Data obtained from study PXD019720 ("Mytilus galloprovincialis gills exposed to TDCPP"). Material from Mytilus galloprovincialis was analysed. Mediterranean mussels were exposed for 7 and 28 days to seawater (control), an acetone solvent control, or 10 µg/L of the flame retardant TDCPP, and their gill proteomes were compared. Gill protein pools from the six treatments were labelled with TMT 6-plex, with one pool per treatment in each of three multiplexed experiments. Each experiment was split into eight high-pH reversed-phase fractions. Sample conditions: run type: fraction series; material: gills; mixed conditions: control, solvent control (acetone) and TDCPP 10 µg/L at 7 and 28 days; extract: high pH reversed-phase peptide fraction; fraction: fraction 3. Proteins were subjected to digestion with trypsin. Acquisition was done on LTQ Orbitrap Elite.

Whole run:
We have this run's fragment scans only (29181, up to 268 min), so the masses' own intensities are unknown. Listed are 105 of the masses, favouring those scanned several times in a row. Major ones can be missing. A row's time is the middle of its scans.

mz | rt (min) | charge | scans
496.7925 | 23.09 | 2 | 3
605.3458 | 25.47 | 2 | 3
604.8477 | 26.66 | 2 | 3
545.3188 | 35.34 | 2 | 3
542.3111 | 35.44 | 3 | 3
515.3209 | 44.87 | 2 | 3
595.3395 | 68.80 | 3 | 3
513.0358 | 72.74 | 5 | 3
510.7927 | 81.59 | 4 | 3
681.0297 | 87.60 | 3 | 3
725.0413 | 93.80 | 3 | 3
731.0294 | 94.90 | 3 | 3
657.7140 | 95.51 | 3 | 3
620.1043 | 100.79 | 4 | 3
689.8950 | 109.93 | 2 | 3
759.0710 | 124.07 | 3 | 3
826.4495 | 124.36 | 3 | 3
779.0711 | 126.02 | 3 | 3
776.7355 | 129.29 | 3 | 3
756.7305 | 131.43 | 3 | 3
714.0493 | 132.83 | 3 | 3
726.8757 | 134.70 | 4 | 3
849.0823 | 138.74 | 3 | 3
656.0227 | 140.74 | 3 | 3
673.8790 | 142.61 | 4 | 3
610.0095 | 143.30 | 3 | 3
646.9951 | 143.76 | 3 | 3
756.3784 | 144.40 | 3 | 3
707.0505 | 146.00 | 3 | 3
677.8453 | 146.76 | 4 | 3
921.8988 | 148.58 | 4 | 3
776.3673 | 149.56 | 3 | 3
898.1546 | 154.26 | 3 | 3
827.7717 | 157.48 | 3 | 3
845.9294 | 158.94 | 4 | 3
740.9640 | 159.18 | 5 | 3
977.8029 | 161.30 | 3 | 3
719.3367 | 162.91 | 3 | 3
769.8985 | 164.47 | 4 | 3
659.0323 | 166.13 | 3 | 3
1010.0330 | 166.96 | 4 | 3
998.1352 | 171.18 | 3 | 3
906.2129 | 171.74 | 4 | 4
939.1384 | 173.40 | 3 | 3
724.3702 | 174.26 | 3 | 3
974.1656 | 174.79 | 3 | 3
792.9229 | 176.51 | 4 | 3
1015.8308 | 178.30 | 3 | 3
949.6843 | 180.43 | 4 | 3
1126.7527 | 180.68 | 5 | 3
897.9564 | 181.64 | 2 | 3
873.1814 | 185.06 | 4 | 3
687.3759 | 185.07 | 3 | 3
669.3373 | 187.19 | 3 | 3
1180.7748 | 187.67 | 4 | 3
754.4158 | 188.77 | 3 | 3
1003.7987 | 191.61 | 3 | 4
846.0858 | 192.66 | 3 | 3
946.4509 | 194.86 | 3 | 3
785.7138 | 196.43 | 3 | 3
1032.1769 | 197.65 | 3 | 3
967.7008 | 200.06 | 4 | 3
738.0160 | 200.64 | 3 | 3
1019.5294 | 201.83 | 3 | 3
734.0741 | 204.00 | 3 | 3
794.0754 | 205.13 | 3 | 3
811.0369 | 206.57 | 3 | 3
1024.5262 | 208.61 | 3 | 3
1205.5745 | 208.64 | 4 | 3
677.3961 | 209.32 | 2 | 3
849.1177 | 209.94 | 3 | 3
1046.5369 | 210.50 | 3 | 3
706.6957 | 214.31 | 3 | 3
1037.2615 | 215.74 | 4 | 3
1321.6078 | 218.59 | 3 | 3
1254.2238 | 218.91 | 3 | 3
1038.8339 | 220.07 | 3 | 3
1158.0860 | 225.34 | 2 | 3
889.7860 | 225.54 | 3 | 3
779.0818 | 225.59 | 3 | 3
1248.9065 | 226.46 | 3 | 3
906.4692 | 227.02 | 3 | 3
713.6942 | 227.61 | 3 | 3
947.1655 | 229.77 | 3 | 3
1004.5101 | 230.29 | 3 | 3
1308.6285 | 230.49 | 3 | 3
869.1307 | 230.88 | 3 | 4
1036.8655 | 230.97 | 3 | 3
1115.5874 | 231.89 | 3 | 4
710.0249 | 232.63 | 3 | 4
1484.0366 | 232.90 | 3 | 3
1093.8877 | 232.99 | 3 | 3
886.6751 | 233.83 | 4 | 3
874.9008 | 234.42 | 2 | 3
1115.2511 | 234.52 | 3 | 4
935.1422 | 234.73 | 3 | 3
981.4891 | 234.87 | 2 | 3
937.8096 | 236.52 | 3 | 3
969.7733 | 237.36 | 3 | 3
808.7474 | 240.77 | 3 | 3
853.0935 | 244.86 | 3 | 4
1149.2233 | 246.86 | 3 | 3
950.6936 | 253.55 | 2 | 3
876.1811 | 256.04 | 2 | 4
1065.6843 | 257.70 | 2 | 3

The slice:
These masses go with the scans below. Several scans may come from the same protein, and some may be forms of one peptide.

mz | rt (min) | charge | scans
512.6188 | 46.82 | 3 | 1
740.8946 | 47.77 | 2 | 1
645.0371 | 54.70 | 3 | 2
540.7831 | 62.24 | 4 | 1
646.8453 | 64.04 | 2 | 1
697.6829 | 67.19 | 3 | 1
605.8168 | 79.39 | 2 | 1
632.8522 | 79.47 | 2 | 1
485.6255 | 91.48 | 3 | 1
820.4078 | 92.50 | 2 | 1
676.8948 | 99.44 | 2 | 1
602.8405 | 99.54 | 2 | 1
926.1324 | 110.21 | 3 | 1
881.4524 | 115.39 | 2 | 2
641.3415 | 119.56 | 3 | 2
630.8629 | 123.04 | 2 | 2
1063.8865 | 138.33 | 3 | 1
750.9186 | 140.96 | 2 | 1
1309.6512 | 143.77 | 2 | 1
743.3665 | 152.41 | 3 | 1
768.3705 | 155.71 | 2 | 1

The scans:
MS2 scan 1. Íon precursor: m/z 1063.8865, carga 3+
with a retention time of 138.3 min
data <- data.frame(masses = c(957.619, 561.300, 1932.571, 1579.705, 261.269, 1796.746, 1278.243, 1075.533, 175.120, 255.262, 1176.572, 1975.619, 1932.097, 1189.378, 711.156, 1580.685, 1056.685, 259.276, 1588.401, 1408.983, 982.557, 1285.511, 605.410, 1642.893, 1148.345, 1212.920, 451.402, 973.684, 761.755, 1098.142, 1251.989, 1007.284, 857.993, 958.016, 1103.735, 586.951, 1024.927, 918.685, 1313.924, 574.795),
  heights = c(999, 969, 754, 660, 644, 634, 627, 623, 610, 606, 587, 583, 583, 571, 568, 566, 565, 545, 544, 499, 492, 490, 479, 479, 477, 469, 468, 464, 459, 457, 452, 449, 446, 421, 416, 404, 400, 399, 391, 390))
Fragment matches:
| m/z | ion |
|---|---|
| 175.120 | y1 +R |
| 561.300 | y5 |
| 1075.533 | y10 |
| 1176.572 | y11 +T |
| 1579.705 | y14 +NEC[Carbamidomethyl] |
| 957.619 | b5 |
| 1056.685 | b6 +V |
Candidates:
* [TMT6plex]-VDK[TMT6plex]GVVPLAGTDNEC[Carbamidomethyl]TTQGLDGLSER, 90%

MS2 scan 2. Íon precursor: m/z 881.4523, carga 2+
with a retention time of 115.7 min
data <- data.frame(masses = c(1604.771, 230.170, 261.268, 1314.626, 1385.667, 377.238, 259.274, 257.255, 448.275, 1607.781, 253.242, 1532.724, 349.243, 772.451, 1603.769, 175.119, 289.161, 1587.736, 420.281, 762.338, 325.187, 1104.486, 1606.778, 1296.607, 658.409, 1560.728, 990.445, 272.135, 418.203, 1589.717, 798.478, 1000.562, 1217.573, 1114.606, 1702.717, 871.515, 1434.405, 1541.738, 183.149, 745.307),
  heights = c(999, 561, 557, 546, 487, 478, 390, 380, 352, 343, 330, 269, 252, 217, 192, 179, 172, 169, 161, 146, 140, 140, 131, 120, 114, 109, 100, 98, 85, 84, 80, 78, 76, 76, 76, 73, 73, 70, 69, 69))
Fragment matches:
| m/z | ion |
|---|---|
| 175.119 | y1 +R |
| 289.161 | y2 +N |
| 418.203 | y3 +E |
| 762.338 | y6 +NTE |
| 990.445 | y8 +VE |
| 1104.486 | y9 +N |
| 1217.573 | y10 +I |
| 1314.626 | y11 +P |
| 1385.667 | y12 +A |
| 377.238 | b1 +[TMT6plex]-F |
| 448.275 | b2 +A |
| 658.409 | b4 +PI |
| 772.451 | b5 +N |
| 871.515 | b6 +V |
| 1000.562 | b7 +E |
| 1114.606 | b8 +N |
| 272.135 | y2-NH3 |
| 745.307 | y6-NH3 |
| 1296.607 | y11-H2O |
| 349.243 | a1 |
| 420.281 | a2 |
| 325.187 | PIN internal |
| 230.170 | intact tag |
Candidates:
* [TMT6plex]-FAPINVENTEENR, 99%

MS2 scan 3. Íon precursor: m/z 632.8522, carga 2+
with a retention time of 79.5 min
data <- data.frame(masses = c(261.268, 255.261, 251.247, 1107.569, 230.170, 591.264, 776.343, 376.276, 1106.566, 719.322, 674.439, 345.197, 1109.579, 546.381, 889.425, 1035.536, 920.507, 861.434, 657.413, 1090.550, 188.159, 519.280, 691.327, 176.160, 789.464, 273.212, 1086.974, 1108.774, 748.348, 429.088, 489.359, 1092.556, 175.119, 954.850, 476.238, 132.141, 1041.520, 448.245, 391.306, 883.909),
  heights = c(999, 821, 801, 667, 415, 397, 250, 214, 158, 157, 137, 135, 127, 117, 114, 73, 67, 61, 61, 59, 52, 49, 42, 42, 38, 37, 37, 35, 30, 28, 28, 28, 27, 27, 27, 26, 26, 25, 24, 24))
Fragment matches:
| m/z | ion |
|---|---|
| 376.276 | y1 +K[TMT6plex] |
| 489.359 | y2 +I |
| 546.381 | y3 +G |
| 674.439 | y4 +Q |
| 789.464 | y5 +D |
| 920.507 | y6 +M |
| 345.197 | b1 +[TMT6plex]-D |
| 476.238 | b2 +M |
| 591.264 | b3 +D |
| 719.322 | b4 +Q |
| 776.343 | b5 +G |
| 889.425 | b6 +I |
| 657.413 | y4-NH3 |
| 448.245 | a2 |
| 691.327 | a4 |
| 748.348 | a5 |
| 861.434 | a6 |
| 230.170 | intact tag |
Candidates:
* [TMT6plex]-DMDQGIK[TMT6plex], 99%

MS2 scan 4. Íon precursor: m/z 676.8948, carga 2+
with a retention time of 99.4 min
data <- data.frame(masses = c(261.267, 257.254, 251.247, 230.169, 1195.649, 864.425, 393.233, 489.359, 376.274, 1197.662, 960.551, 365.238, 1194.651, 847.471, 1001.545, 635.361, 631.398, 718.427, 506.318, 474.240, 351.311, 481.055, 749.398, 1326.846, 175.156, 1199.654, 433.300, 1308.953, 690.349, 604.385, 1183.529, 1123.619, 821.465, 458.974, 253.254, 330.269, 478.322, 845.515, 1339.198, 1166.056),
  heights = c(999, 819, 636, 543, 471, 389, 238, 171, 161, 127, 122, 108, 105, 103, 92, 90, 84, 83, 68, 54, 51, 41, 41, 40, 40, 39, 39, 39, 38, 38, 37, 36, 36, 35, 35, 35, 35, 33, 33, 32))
Fragment matches:
| m/z | ion |
|---|---|
| 376.274 | y1 +K[TMT6plex] |
| 489.359 | y2 +I |
| 604.385 | y3 +D |
| 718.427 | y4 +N |
| 847.471 | y5 +E |
| 960.551 | y6 +I |
| 393.233 | b1 +[TMT6plex]-Y |
| 506.318 | b2 +I |
| 635.361 | b3 +E |
| 749.398 | b4 +N |
| 864.425 | b5 +D |
| 365.238 | a1 |
| 478.322 | a2 |
| 230.169 | intact tag |
Candidates:
* [TMT6plex]-YIENDIK[TMT6plex], 99%

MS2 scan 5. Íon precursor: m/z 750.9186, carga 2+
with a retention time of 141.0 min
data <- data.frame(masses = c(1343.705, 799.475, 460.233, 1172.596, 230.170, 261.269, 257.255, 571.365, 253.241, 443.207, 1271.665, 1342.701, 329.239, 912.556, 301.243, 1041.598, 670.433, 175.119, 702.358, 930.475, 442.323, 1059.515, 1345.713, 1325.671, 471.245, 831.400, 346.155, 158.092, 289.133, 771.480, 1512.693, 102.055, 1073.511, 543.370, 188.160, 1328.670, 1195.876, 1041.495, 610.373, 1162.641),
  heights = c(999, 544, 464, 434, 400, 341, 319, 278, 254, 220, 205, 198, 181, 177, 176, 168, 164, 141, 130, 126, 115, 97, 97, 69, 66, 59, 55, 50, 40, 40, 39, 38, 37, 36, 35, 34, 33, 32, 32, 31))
Fragment matches:
| m/z | ion |
|---|---|
| 175.119 | y1 +R |
| 460.233 | y4 +PGM |
| 702.358 | y6 +IE |
| 831.400 | y7 +E |
| 930.475 | y8 +V |
| 1059.515 | y9 +E |
| 1172.596 | y10 +L |
| 329.239 | b1 +[TMT6plex]-V |
| 442.323 | b2 +L |
| 571.365 | b3 +E |
| 670.433 | b4 +V |
| 799.475 | b5 +E |
| 912.556 | b6 +I |
| 1041.598 | b7 +E |
| 158.092 | y1-NH3 |
| 289.133 | y2-NH3 |
| 346.155 | y3-NH3 |
| 443.207 | y4-NH3 |
| 1041.495 | y9-H2O |
| 301.243 | a1 |
| 543.370 | a3 |
| 771.480 | a5 |
| 471.245 | LEVE internal |
| 102.055 | Imm-E |
| 230.170 | intact tag |
Candidates:
* [TMT6plex]-VLEVEIEPGMR, 99%

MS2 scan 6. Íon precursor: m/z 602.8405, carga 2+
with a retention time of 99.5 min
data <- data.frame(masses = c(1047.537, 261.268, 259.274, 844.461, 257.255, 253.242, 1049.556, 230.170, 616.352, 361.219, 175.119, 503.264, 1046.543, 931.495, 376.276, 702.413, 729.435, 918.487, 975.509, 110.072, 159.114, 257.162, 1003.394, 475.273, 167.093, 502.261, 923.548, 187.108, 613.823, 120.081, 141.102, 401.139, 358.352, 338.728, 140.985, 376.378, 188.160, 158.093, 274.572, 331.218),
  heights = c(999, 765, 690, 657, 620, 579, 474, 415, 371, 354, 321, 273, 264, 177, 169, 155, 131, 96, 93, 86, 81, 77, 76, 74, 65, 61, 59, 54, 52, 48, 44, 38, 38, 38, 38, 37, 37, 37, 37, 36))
Fragment matches:
| m/z | ion |
|---|---|
| 175.119 | y1 +R |
| 361.219 | y3 +SV |
| 702.413 | y6 +LLD |
| 918.487 | y8 +SE |
| 503.264 | b3 +[TMT6plex]-GSE |
| 616.352 | b4 +L |
| 729.435 | b5 +L |
| 844.461 | b6 +D |
| 931.495 | b7 +S |
| 158.093 | y1-NH3 |
| 257.162 | y2-NH3 |
| 475.273 | a3 |
| 230.170 | intact tag |
Candidates:
* [TMT6plex]-GSELLDSVR, 95%

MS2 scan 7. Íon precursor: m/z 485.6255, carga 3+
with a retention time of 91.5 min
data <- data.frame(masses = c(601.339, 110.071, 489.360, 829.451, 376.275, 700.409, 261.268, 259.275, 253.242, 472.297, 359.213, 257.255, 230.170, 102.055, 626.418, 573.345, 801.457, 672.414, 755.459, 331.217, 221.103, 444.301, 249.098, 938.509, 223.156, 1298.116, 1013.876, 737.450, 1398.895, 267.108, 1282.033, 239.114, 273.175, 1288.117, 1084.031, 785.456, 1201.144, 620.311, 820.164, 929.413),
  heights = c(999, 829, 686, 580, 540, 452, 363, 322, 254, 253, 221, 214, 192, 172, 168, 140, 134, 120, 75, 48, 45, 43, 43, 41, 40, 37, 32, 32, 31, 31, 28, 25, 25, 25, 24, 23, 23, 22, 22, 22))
Fragment matches:
| m/z | ion |
|---|---|
| 376.275 | y1 +K[TMT6plex] |
| 489.360 | y2 +L |
| 626.418 | y3 +H |
| 755.459 | y4 +E |
| 359.213 | b1 +[TMT6plex]-E |
| 472.297 | b2 +I |
| 601.339 | b3 +E |
| 700.409 | b4 +V |
| 829.451 | b5 +E |
| 737.450 | y4-H2O |
| 331.217 | a1 |
| 444.301 | a2 |
| 573.345 | a3 |
| 672.414 | a4 |
| 801.457 | a5 |
| 239.114 | EH-CO internal |
| 249.098 | EH-H2O internal |
| 267.108 | EH internal |
| 102.055 | Imm-E |
| 110.071 | Imm-H |
| 230.170 | intact tag |
Candidates:
* [TMT6plex]-EIEVEHLK[TMT6plex], 99%

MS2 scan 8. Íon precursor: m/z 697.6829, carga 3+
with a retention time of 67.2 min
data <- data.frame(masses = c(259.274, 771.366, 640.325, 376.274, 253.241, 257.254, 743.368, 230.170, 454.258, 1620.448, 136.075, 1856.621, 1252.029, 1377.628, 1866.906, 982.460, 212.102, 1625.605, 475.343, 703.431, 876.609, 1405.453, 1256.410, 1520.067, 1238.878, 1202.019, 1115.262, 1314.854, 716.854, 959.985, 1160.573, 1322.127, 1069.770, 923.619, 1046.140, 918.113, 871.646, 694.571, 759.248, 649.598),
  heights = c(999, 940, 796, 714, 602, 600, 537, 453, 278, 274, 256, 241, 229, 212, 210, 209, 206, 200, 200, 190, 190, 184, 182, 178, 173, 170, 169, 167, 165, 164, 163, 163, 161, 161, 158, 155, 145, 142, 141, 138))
Fragment matches:
| m/z | ion |
|---|---|
| 376.274 | y1 +K[TMT6plex] |
| 475.343 | y2 +V |
| 703.431 | y4 +NN |
| 454.258 | b2 +[TMT6plex]-SH |
| 640.325 | b4 +EG |
| 771.366 | b5 +M |
| 982.460 | b7 +PN |
| 743.368 | a5 |
| 136.075 | Imm-Y |
| 230.170 | intact tag |
Candidates:
* [TMT6plex]-SHEGMPNYENNNVK[TMT6plex], 99%

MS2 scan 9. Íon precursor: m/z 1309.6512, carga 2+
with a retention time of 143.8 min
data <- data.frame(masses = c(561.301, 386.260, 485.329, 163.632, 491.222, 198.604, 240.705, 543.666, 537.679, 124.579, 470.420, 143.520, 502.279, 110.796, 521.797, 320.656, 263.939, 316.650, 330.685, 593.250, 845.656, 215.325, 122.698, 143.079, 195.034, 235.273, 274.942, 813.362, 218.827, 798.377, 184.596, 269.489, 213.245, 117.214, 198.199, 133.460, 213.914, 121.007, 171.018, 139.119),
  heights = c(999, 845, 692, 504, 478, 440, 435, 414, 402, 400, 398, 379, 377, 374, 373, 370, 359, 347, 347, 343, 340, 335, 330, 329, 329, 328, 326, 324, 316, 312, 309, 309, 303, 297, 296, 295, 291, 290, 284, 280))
Against scan 1, this peptide measures about 571.35 Da lighter. The peaks in common include that scan's y5. Moved by the same mass: that scan's b5 to 386.260 (b2 here), b6 to 485.329 (b3 here).
Fragment matches:
| m/z | ion |
|---|---|
| 561.301 | y5 |
| 386.260 | b2 +[TMT6plex]-GV |
| 485.329 | b3 +V |
Candidates:
* [TMT6plex]-GVVPLAGTDNEC[Carbamidomethyl]TTQGLDGLSER, 60%

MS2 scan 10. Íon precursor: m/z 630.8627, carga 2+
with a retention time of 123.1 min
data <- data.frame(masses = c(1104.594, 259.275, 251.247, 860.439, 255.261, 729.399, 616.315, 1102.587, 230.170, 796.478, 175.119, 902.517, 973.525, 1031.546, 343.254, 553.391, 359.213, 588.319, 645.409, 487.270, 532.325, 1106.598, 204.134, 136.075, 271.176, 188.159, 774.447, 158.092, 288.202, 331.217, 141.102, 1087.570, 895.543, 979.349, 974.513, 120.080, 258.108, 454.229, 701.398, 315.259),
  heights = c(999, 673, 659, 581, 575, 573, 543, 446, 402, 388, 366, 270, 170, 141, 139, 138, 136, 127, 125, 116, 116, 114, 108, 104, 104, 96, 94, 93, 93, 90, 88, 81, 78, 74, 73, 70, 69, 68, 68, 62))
Fragment matches:
| m/z | ion |
|---|---|
| 175.119 | y1 +R |
| 288.202 | y2 +L |
| 532.325 | y4 +ML |
| 645.409 | y5 +I |
| 774.447 | y6 +E |
| 902.517 | y7 +Q |
| 359.213 | b1 +[TMT6plex]-E |
| 487.270 | b2 +Q |
| 616.315 | b3 +E |
| 729.399 | b4 +I |
| 860.439 | b5 +M |
| 973.525 | b6 +L |
| 158.092 | y1-NH3 |
| 271.176 | y2-NH3 |
| 331.217 | a1 |
| 588.319 | a3 |
| 230.170 | intact tag |
Candidates:
* [TMT6plex]-EQEIMLLR, 99%

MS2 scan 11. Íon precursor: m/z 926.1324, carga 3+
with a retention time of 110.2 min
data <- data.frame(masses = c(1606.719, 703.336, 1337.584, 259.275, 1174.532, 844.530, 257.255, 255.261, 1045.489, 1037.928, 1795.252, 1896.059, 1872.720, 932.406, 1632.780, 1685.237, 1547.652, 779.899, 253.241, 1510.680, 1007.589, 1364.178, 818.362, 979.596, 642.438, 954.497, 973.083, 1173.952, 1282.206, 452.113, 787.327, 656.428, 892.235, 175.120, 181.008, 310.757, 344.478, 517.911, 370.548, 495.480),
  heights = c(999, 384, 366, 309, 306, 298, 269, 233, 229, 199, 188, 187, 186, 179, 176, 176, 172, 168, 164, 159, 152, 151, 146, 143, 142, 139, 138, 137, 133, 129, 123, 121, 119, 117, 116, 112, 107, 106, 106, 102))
Fragment matches:
| m/z | ion |
|---|---|
| 175.120 | y1 +R |
| 703.336 | y6 |
| 818.362 | y7 +D |
| 932.406 | y8 +N |
| 1045.489 | y9 +L |
| 1174.532 | y10 +E |
| 1337.584 | y11 +Y |
| 1606.719 | y14 +PTA |
| 844.530 | b3 +[TMT6plex]-K[TMT6plex]QE |
| 1007.589 | b4 +Y |
| 979.596 | a4 |
Candidates:
* [TMT6plex]-K[TMT6plex]QEYYPTAYELNDAQAEER, 99%

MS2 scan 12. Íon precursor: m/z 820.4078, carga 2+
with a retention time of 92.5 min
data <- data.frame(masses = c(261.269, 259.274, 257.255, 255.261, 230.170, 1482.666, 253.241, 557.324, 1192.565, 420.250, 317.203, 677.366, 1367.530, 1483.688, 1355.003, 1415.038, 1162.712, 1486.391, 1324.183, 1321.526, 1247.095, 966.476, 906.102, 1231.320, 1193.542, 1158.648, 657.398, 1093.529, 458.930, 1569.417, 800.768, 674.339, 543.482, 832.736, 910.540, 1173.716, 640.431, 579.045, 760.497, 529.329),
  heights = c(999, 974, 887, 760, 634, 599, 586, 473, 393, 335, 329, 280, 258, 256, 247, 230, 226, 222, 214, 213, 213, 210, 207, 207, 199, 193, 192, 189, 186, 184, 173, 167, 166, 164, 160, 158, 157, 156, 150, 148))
Fragment matches:
| m/z | ion |
|---|---|
| 677.366 | y4 |
| 966.476 | y7 +MAS |
| 1192.565 | y9 +PE |
| 317.203 | b1 +[TMT6plex]-S |
| 674.339 | b4 +MPE |
| 420.250 | a2 |
| 230.170 | intact tag |
Candidates:
* [TMT6plex]-SMPEMASGEDK[TMT6plex], 90%

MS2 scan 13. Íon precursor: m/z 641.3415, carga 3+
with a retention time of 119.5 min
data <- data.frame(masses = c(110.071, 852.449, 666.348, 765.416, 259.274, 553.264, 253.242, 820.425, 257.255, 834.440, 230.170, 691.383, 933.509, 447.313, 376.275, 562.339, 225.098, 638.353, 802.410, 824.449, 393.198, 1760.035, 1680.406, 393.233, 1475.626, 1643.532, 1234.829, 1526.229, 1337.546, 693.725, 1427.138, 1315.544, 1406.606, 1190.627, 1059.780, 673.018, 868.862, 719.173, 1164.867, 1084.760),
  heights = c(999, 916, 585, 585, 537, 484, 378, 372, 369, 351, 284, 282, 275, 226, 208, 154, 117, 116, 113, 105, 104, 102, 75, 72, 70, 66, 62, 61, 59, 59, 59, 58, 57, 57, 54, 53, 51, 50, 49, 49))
Fragment matches:
| m/z | ion |
|---|---|
| 376.275 | y1 +K[TMT6plex] |
| 447.313 | y2 +A |
| 562.339 | y3 +D |
| 691.383 | y4 +E |
| 820.425 | y5 +E |
| 933.509 | y6 +L |
| 393.233 | b1 +[TMT6plex]-Y |
| 553.264 | b2 +C[Carbamidomethyl] |
| 666.348 | b3 +I |
| 765.416 | b4 +V |
| 852.449 | b5 +S |
| 802.410 | y5-H2O |
| 834.440 | b5-H2O |
| 638.353 | a3 |
| 824.449 | a5 |
| 225.098 | SH internal |
| 110.071 | Imm-H |
| 230.170 | intact tag |
Candidates:
* [TMT6plex]-YC[Carbamidomethyl]IVSHLEEDAK[TMT6plex], 99%

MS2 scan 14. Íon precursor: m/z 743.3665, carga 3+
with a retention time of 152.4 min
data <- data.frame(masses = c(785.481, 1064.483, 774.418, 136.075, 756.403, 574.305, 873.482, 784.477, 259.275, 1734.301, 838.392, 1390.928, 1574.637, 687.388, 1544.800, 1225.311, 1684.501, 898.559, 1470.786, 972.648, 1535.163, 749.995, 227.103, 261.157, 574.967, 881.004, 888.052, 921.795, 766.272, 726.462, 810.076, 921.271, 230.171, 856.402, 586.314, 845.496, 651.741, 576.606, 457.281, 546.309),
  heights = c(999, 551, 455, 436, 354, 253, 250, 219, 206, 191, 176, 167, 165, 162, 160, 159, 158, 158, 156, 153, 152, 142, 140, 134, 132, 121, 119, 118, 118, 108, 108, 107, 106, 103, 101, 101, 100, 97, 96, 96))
Fragment matches:
| m/z | ion |
|---|---|
| 838.392 | y6 |
| 1064.483 | y8 +PE |
| 574.305 | b3 +[TMT6plex]-ESQ |
| 687.388 | b4 +L |
| 774.418 | b5 +S |
| 873.482 | b6 +V |
| 756.403 | b5-H2O |
| 546.309 | a3 |
| 845.496 | a6 |
| 136.075 | Imm-Y |
| 230.171 | intact tag |
Candidates:
* [TMT6plex]-ESQLSVYQPELQDFC[Carbamidomethyl]R, 90%

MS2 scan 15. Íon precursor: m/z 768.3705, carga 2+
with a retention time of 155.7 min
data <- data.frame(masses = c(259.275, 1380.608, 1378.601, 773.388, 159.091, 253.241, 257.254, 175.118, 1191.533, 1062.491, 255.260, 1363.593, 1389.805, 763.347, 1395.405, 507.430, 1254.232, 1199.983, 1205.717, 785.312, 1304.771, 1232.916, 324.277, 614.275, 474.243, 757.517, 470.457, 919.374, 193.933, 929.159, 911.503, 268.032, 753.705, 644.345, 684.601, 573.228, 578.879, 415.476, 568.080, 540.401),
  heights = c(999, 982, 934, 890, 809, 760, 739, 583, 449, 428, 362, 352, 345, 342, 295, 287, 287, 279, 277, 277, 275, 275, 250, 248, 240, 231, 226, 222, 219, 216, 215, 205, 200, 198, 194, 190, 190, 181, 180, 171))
Fragment matches:
| m/z | ion |
|---|---|
| 175.118 | y1 +R |
| 763.347 | y5 |
| 1062.491 | y8 +LGE |
| 1191.533 | y9 +E |
| 474.243 | b2 +[TMT6plex]-DE |
| 644.345 | b4 +LG |
| 773.388 | b5 +E |
| 159.091 | Imm-W |
Candidates:
* [TMT6plex]-DELGEWWTDR, 98%

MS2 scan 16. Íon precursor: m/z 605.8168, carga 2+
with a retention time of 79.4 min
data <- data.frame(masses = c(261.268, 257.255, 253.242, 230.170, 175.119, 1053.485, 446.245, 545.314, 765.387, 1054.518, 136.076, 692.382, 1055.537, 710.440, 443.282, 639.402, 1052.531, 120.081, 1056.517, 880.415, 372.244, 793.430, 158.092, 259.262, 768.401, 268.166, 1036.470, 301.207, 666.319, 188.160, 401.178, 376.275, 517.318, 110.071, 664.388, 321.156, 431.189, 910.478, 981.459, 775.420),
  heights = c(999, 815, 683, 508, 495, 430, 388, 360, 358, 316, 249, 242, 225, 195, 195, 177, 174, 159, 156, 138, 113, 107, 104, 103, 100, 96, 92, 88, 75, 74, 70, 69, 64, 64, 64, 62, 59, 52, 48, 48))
Fragment matches:
| m/z | ion |
|---|---|
| 175.119 | y1 +R |
| 666.319 | y5 |
| 765.387 | y6 +V |
| 880.415 | y7 +D |
| 446.245 | b2 +[TMT6plex]-TD |
| 545.314 | b3 +V |
| 692.382 | b4 +F |
| 793.430 | b5 +T |
| 158.092 | y1-NH3 |
| 401.178 | y3-NH3 |
| 775.420 | b5-H2O |
| 517.318 | a3 |
| 664.388 | a4 |
| 120.081 | Imm-F |
| 230.170 | intact tag |
Candidates:
* [TMT6plex]-TDVFTNER, 99%

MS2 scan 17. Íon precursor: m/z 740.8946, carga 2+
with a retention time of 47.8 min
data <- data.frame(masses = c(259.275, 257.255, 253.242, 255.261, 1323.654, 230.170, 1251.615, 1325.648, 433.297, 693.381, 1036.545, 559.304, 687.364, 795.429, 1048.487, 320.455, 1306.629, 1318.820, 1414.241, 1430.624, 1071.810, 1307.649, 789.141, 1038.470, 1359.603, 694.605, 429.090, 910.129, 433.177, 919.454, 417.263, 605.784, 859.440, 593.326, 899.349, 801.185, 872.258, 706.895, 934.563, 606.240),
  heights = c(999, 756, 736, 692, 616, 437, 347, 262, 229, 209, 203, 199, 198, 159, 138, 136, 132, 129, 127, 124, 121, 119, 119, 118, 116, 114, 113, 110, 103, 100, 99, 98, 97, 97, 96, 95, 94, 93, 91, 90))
Fragment matches:
| m/z | ion |
|---|---|
| 433.297 | y2 +GK[TMT6plex] |
| 693.381 | y4 +ME |
| 559.304 | b3 +[TMT6plex]-SQN |
| 687.364 | b4 +Q |
| 919.454 | b6 +TM |
| 1048.487 | b7 +E |
| 417.263 | a2 |
| 230.170 | intact tag |
Candidates:
* [TMT6plex]-SQNQTMEGK[TMT6plex], 99%

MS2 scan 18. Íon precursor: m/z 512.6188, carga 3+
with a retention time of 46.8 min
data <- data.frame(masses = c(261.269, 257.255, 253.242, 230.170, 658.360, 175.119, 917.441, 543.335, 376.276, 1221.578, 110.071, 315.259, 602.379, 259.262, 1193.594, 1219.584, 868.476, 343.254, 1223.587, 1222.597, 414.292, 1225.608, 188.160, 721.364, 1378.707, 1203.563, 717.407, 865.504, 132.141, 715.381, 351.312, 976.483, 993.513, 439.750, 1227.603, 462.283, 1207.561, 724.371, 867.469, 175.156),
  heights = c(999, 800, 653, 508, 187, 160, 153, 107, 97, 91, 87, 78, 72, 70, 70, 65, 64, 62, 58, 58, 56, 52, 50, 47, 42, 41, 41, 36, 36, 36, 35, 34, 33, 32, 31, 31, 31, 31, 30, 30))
Fragment matches:
| m/z | ion |
|---|---|
| 175.119 | y1 +R |
| 439.750 | y6^2 |
| 993.513 | y7 +D |
| 1193.594 | y9 +AE |
| 343.254 | b1 +[TMT6plex]-L |
| 414.292 | b2 +A |
| 543.335 | b3 +E |
| 658.360 | b4 +D |
| 715.381 | b5 +G |
| 917.441 | b7 +SD |
| 602.379 | y3-NH3 |
| 717.407 | y4-NH3 |
| 976.483 | y7-NH3 |
| 315.259 | a1 |
| 230.170 | intact tag |
Candidates:
* [TMT6plex]-LAEDGSDSK[TMT6plex]R, 99%

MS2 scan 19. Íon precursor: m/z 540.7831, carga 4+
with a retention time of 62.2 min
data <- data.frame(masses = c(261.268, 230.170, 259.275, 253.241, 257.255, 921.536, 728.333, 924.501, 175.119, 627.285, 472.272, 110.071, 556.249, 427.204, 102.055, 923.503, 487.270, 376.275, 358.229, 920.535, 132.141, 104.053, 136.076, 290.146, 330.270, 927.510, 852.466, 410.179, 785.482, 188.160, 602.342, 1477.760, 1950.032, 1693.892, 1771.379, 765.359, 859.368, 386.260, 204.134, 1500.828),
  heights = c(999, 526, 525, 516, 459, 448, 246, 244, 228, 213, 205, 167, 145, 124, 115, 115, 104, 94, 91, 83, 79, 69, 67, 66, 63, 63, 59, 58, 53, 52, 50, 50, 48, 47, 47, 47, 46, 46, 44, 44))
Fragment matches:
| m/z | ion |
|---|---|
| 175.119 | y1 +R |
| 290.146 | y2 +D |
| 427.204 | y3 +H |
| 556.249 | y4 +E |
| 627.285 | y5 +A |
| 728.333 | y6 +T |
| 859.368 | y7 +M |
| 358.229 | b1 +[TMT6plex]-Q |
| 472.272 | b2 +N |
| 410.179 | y3-NH3 |
| 102.055 | Imm-E |
| 104.053 | Imm-M |
| 110.071 | Imm-H |
| 230.170 | intact tag |
Candidates:
* [TMT6plex]-QNLK[TMT6plex]ETEMTAEHDR, 99%

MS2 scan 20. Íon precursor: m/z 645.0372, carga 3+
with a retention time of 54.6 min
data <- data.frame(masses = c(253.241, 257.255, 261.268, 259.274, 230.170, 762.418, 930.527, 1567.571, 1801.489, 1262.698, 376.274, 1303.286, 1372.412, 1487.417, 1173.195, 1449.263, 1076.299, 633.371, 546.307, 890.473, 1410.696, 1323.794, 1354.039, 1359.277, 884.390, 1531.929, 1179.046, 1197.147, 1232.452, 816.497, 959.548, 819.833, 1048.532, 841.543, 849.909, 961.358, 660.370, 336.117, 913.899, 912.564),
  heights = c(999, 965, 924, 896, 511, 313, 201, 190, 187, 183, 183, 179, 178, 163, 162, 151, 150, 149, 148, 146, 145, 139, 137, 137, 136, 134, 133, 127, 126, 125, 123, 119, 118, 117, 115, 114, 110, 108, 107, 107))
Fragment matches:
| m/z | ion |
|---|---|
| 376.274 | y1 +K[TMT6plex] |
| 633.371 | y3 +QE |
| 762.418 | y4 +E |
| 890.473 | y5 +Q |
| 816.497 | b3 +[TMT6plex]-K[TMT6plex]ND |
| 930.527 | b4 +N |
| 230.170 | intact tag |
Candidates:
* [TMT6plex]-K[TMT6plex]NDNIQEQEK[TMT6plex], 90%

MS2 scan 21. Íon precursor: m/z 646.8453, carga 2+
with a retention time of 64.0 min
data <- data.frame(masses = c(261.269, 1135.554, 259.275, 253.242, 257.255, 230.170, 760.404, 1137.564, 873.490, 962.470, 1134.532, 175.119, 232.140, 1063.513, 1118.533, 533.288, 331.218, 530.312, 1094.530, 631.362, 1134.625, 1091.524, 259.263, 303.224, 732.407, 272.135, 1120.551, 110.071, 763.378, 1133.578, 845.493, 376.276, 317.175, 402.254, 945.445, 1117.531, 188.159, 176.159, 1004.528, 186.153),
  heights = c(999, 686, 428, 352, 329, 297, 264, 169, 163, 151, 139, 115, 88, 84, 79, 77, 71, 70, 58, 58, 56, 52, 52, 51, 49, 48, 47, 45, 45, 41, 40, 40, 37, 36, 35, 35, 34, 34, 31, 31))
Fragment matches:
| m/z | ion |
|---|---|
| 175.119 | y1 +R |
| 533.288 | y4 +LMN |
| 763.378 | y6 +TE |
| 962.470 | y8 +AQ |
| 331.218 | b1 +[TMT6plex]-T |
| 402.254 | b2 +A |
| 530.312 | b3 +Q |
| 631.362 | b4 +T |
| 760.404 | b5 +E |
| 873.490 | b6 +L |
| 1004.528 | b7 +M |
| 272.135 | y2-NH3 |
| 945.445 | y8-NH3 |
| 303.224 | a1 |
| 732.407 | a5 |
| 845.493 | a6 |
| 230.170 | intact tag |
Candidates:
* [TMT6plex]-TAQTELMNR, 99%

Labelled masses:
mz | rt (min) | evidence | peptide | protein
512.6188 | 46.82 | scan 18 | [TMT6plex]-LAEDGSDSK[TMT6plex]R | Hypoxia up-regulated protein 1 (A0A8B6D4X4)
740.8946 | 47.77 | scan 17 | [TMT6plex]-SQNQTMEGK[TMT6plex] | Uncharacterized protein (A0A8B6DLG9)
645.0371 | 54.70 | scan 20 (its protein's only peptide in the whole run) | [TMT6plex]-K[TMT6plex]NDNIQEQEK[TMT6plex] | Protein phosphatase inhibitor 2 (A0A8B6HFA5) (rests on one peptide)
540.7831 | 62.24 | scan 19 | [TMT6plex]-QNLK[TMT6plex]ETEMTAEHDR | Uncharacterized protein (A0A8B6DLG9)
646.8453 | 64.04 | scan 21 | [TMT6plex]-TAQTELMNR | Fructose-bisphosphate aldolase (A0A8B6BVI8)
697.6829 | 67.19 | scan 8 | [TMT6plex]-SHEGMPNYENNNVK[TMT6plex] | DnaJ homolog subfamily B member 11 (A0A8B6DP55)
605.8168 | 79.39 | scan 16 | [TMT6plex]-TDVFTNER | Hypoxia up-regulated protein 1 (A0A8B6D4X4)
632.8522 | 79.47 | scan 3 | [TMT6plex]-DMDQGIK[TMT6plex] | Ubiquinol-cytochrome c reductase core subunit 2 (A0A8B6BL03)
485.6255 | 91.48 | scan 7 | [TMT6plex]-EIEVEHLK[TMT6plex] | Myosin XVIII (A0A8B6FHP7)
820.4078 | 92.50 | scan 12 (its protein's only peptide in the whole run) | [TMT6plex]-SMPEMASGEDK[TMT6plex] | Protein phosphatase 1B (A0A8B6FGQ8) (rests on one peptide)
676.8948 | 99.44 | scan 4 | [TMT6plex]-YIENDIK[TMT6plex] | Laminin, beta 1 (A0A8B6D042)
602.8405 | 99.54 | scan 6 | [TMT6plex]-GSELLDSVR | Myosin XVIII (A0A8B6FHP7)
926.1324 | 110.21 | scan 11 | [TMT6plex]-K[TMT6plex]QEYYPTAYELNDAQAEER | PID domain-containing protein (A0A8B6CF89)
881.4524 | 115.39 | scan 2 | [TMT6plex]-FAPINVENTEENR | Fructose-bisphosphate aldolase (A0A8B6BVI8)
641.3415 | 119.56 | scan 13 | [TMT6plex]-YC[Carbamidomethyl]IVSHLEEDAK[TMT6plex] | Laminin, beta 1 (A0A8B6D042)
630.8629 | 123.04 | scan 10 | [TMT6plex]-EQEIMLLR | Uncharacterized protein (A0A8B6DLG9)
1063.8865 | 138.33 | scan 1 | [TMT6plex]-VDK[TMT6plex]GVVPLAGTDNEC[Carbamidomethyl]TTQGLDGLSER | Fructose-bisphosphate aldolase (A0A8B6BVI8)
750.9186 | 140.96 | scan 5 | [TMT6plex]-VLEVEIEPGMR | DnaJ homolog subfamily B member 11 (A0A8B6DP55)
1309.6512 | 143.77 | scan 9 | [TMT6plex]-GVVPLAGTDNEC[Carbamidomethyl]TTQGLDGLSER (uncertain) | Fructose-bisphosphate aldolase (A0A8B6BVI8), if the peptide is right
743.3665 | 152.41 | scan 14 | [TMT6plex]-ESQLSVYQPELQDFC[Carbamidomethyl]R | Laminin, beta 1 (A0A8B6D042)
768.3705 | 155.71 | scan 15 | [TMT6plex]-DELGEWWTDR | Amine oxidase domain-containing protein (A0A8B6G0D3)

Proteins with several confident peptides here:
- Scans 1, 2 and 21: 3 peptides of Fructose-bisphosphate aldolase (MGAL_10B028849, A0A8B6BVI8). These scans cover residues 46-58, 111-136 and 325-333 of its 365 residues. Scan 9 may belong here too.
- Scans 4, 13 and 14: 3 peptides of Laminin, beta 1 (MGAL_10B068290, A0A8B6D042). These scans cover residues 65-76, 729-744 and 1637-1643 of its 1761 residues.
- Scans 5 and 8: 2 peptides of DnaJ homolog subfamily B member 11 (MGAL_10B002755, A0A8B6DP55). These scans cover residues 208-218 and 303-316 of its 362 residues.
- Scans 6 and 7: 2 peptides of Myosin XVIII (MGAL_10B019248, A0A8B6FHP7). These scans cover residues 1097-1105 and 1255-1262 of its 1789 residues.
- Scans 10, 17 and 19: 3 peptides of Uncharacterized protein (MGAL_10B076897, A0A8B6DLG9). These scans cover residues 304-317 and 464-480 of its 529 residues.
- Scans 16 and 18: 2 peptides of Hypoxia up-regulated protein 1 (MGAL_10B092176A, A0A8B6D4X4). These scans cover residues 288-295 and 445-454 of its 593 residues.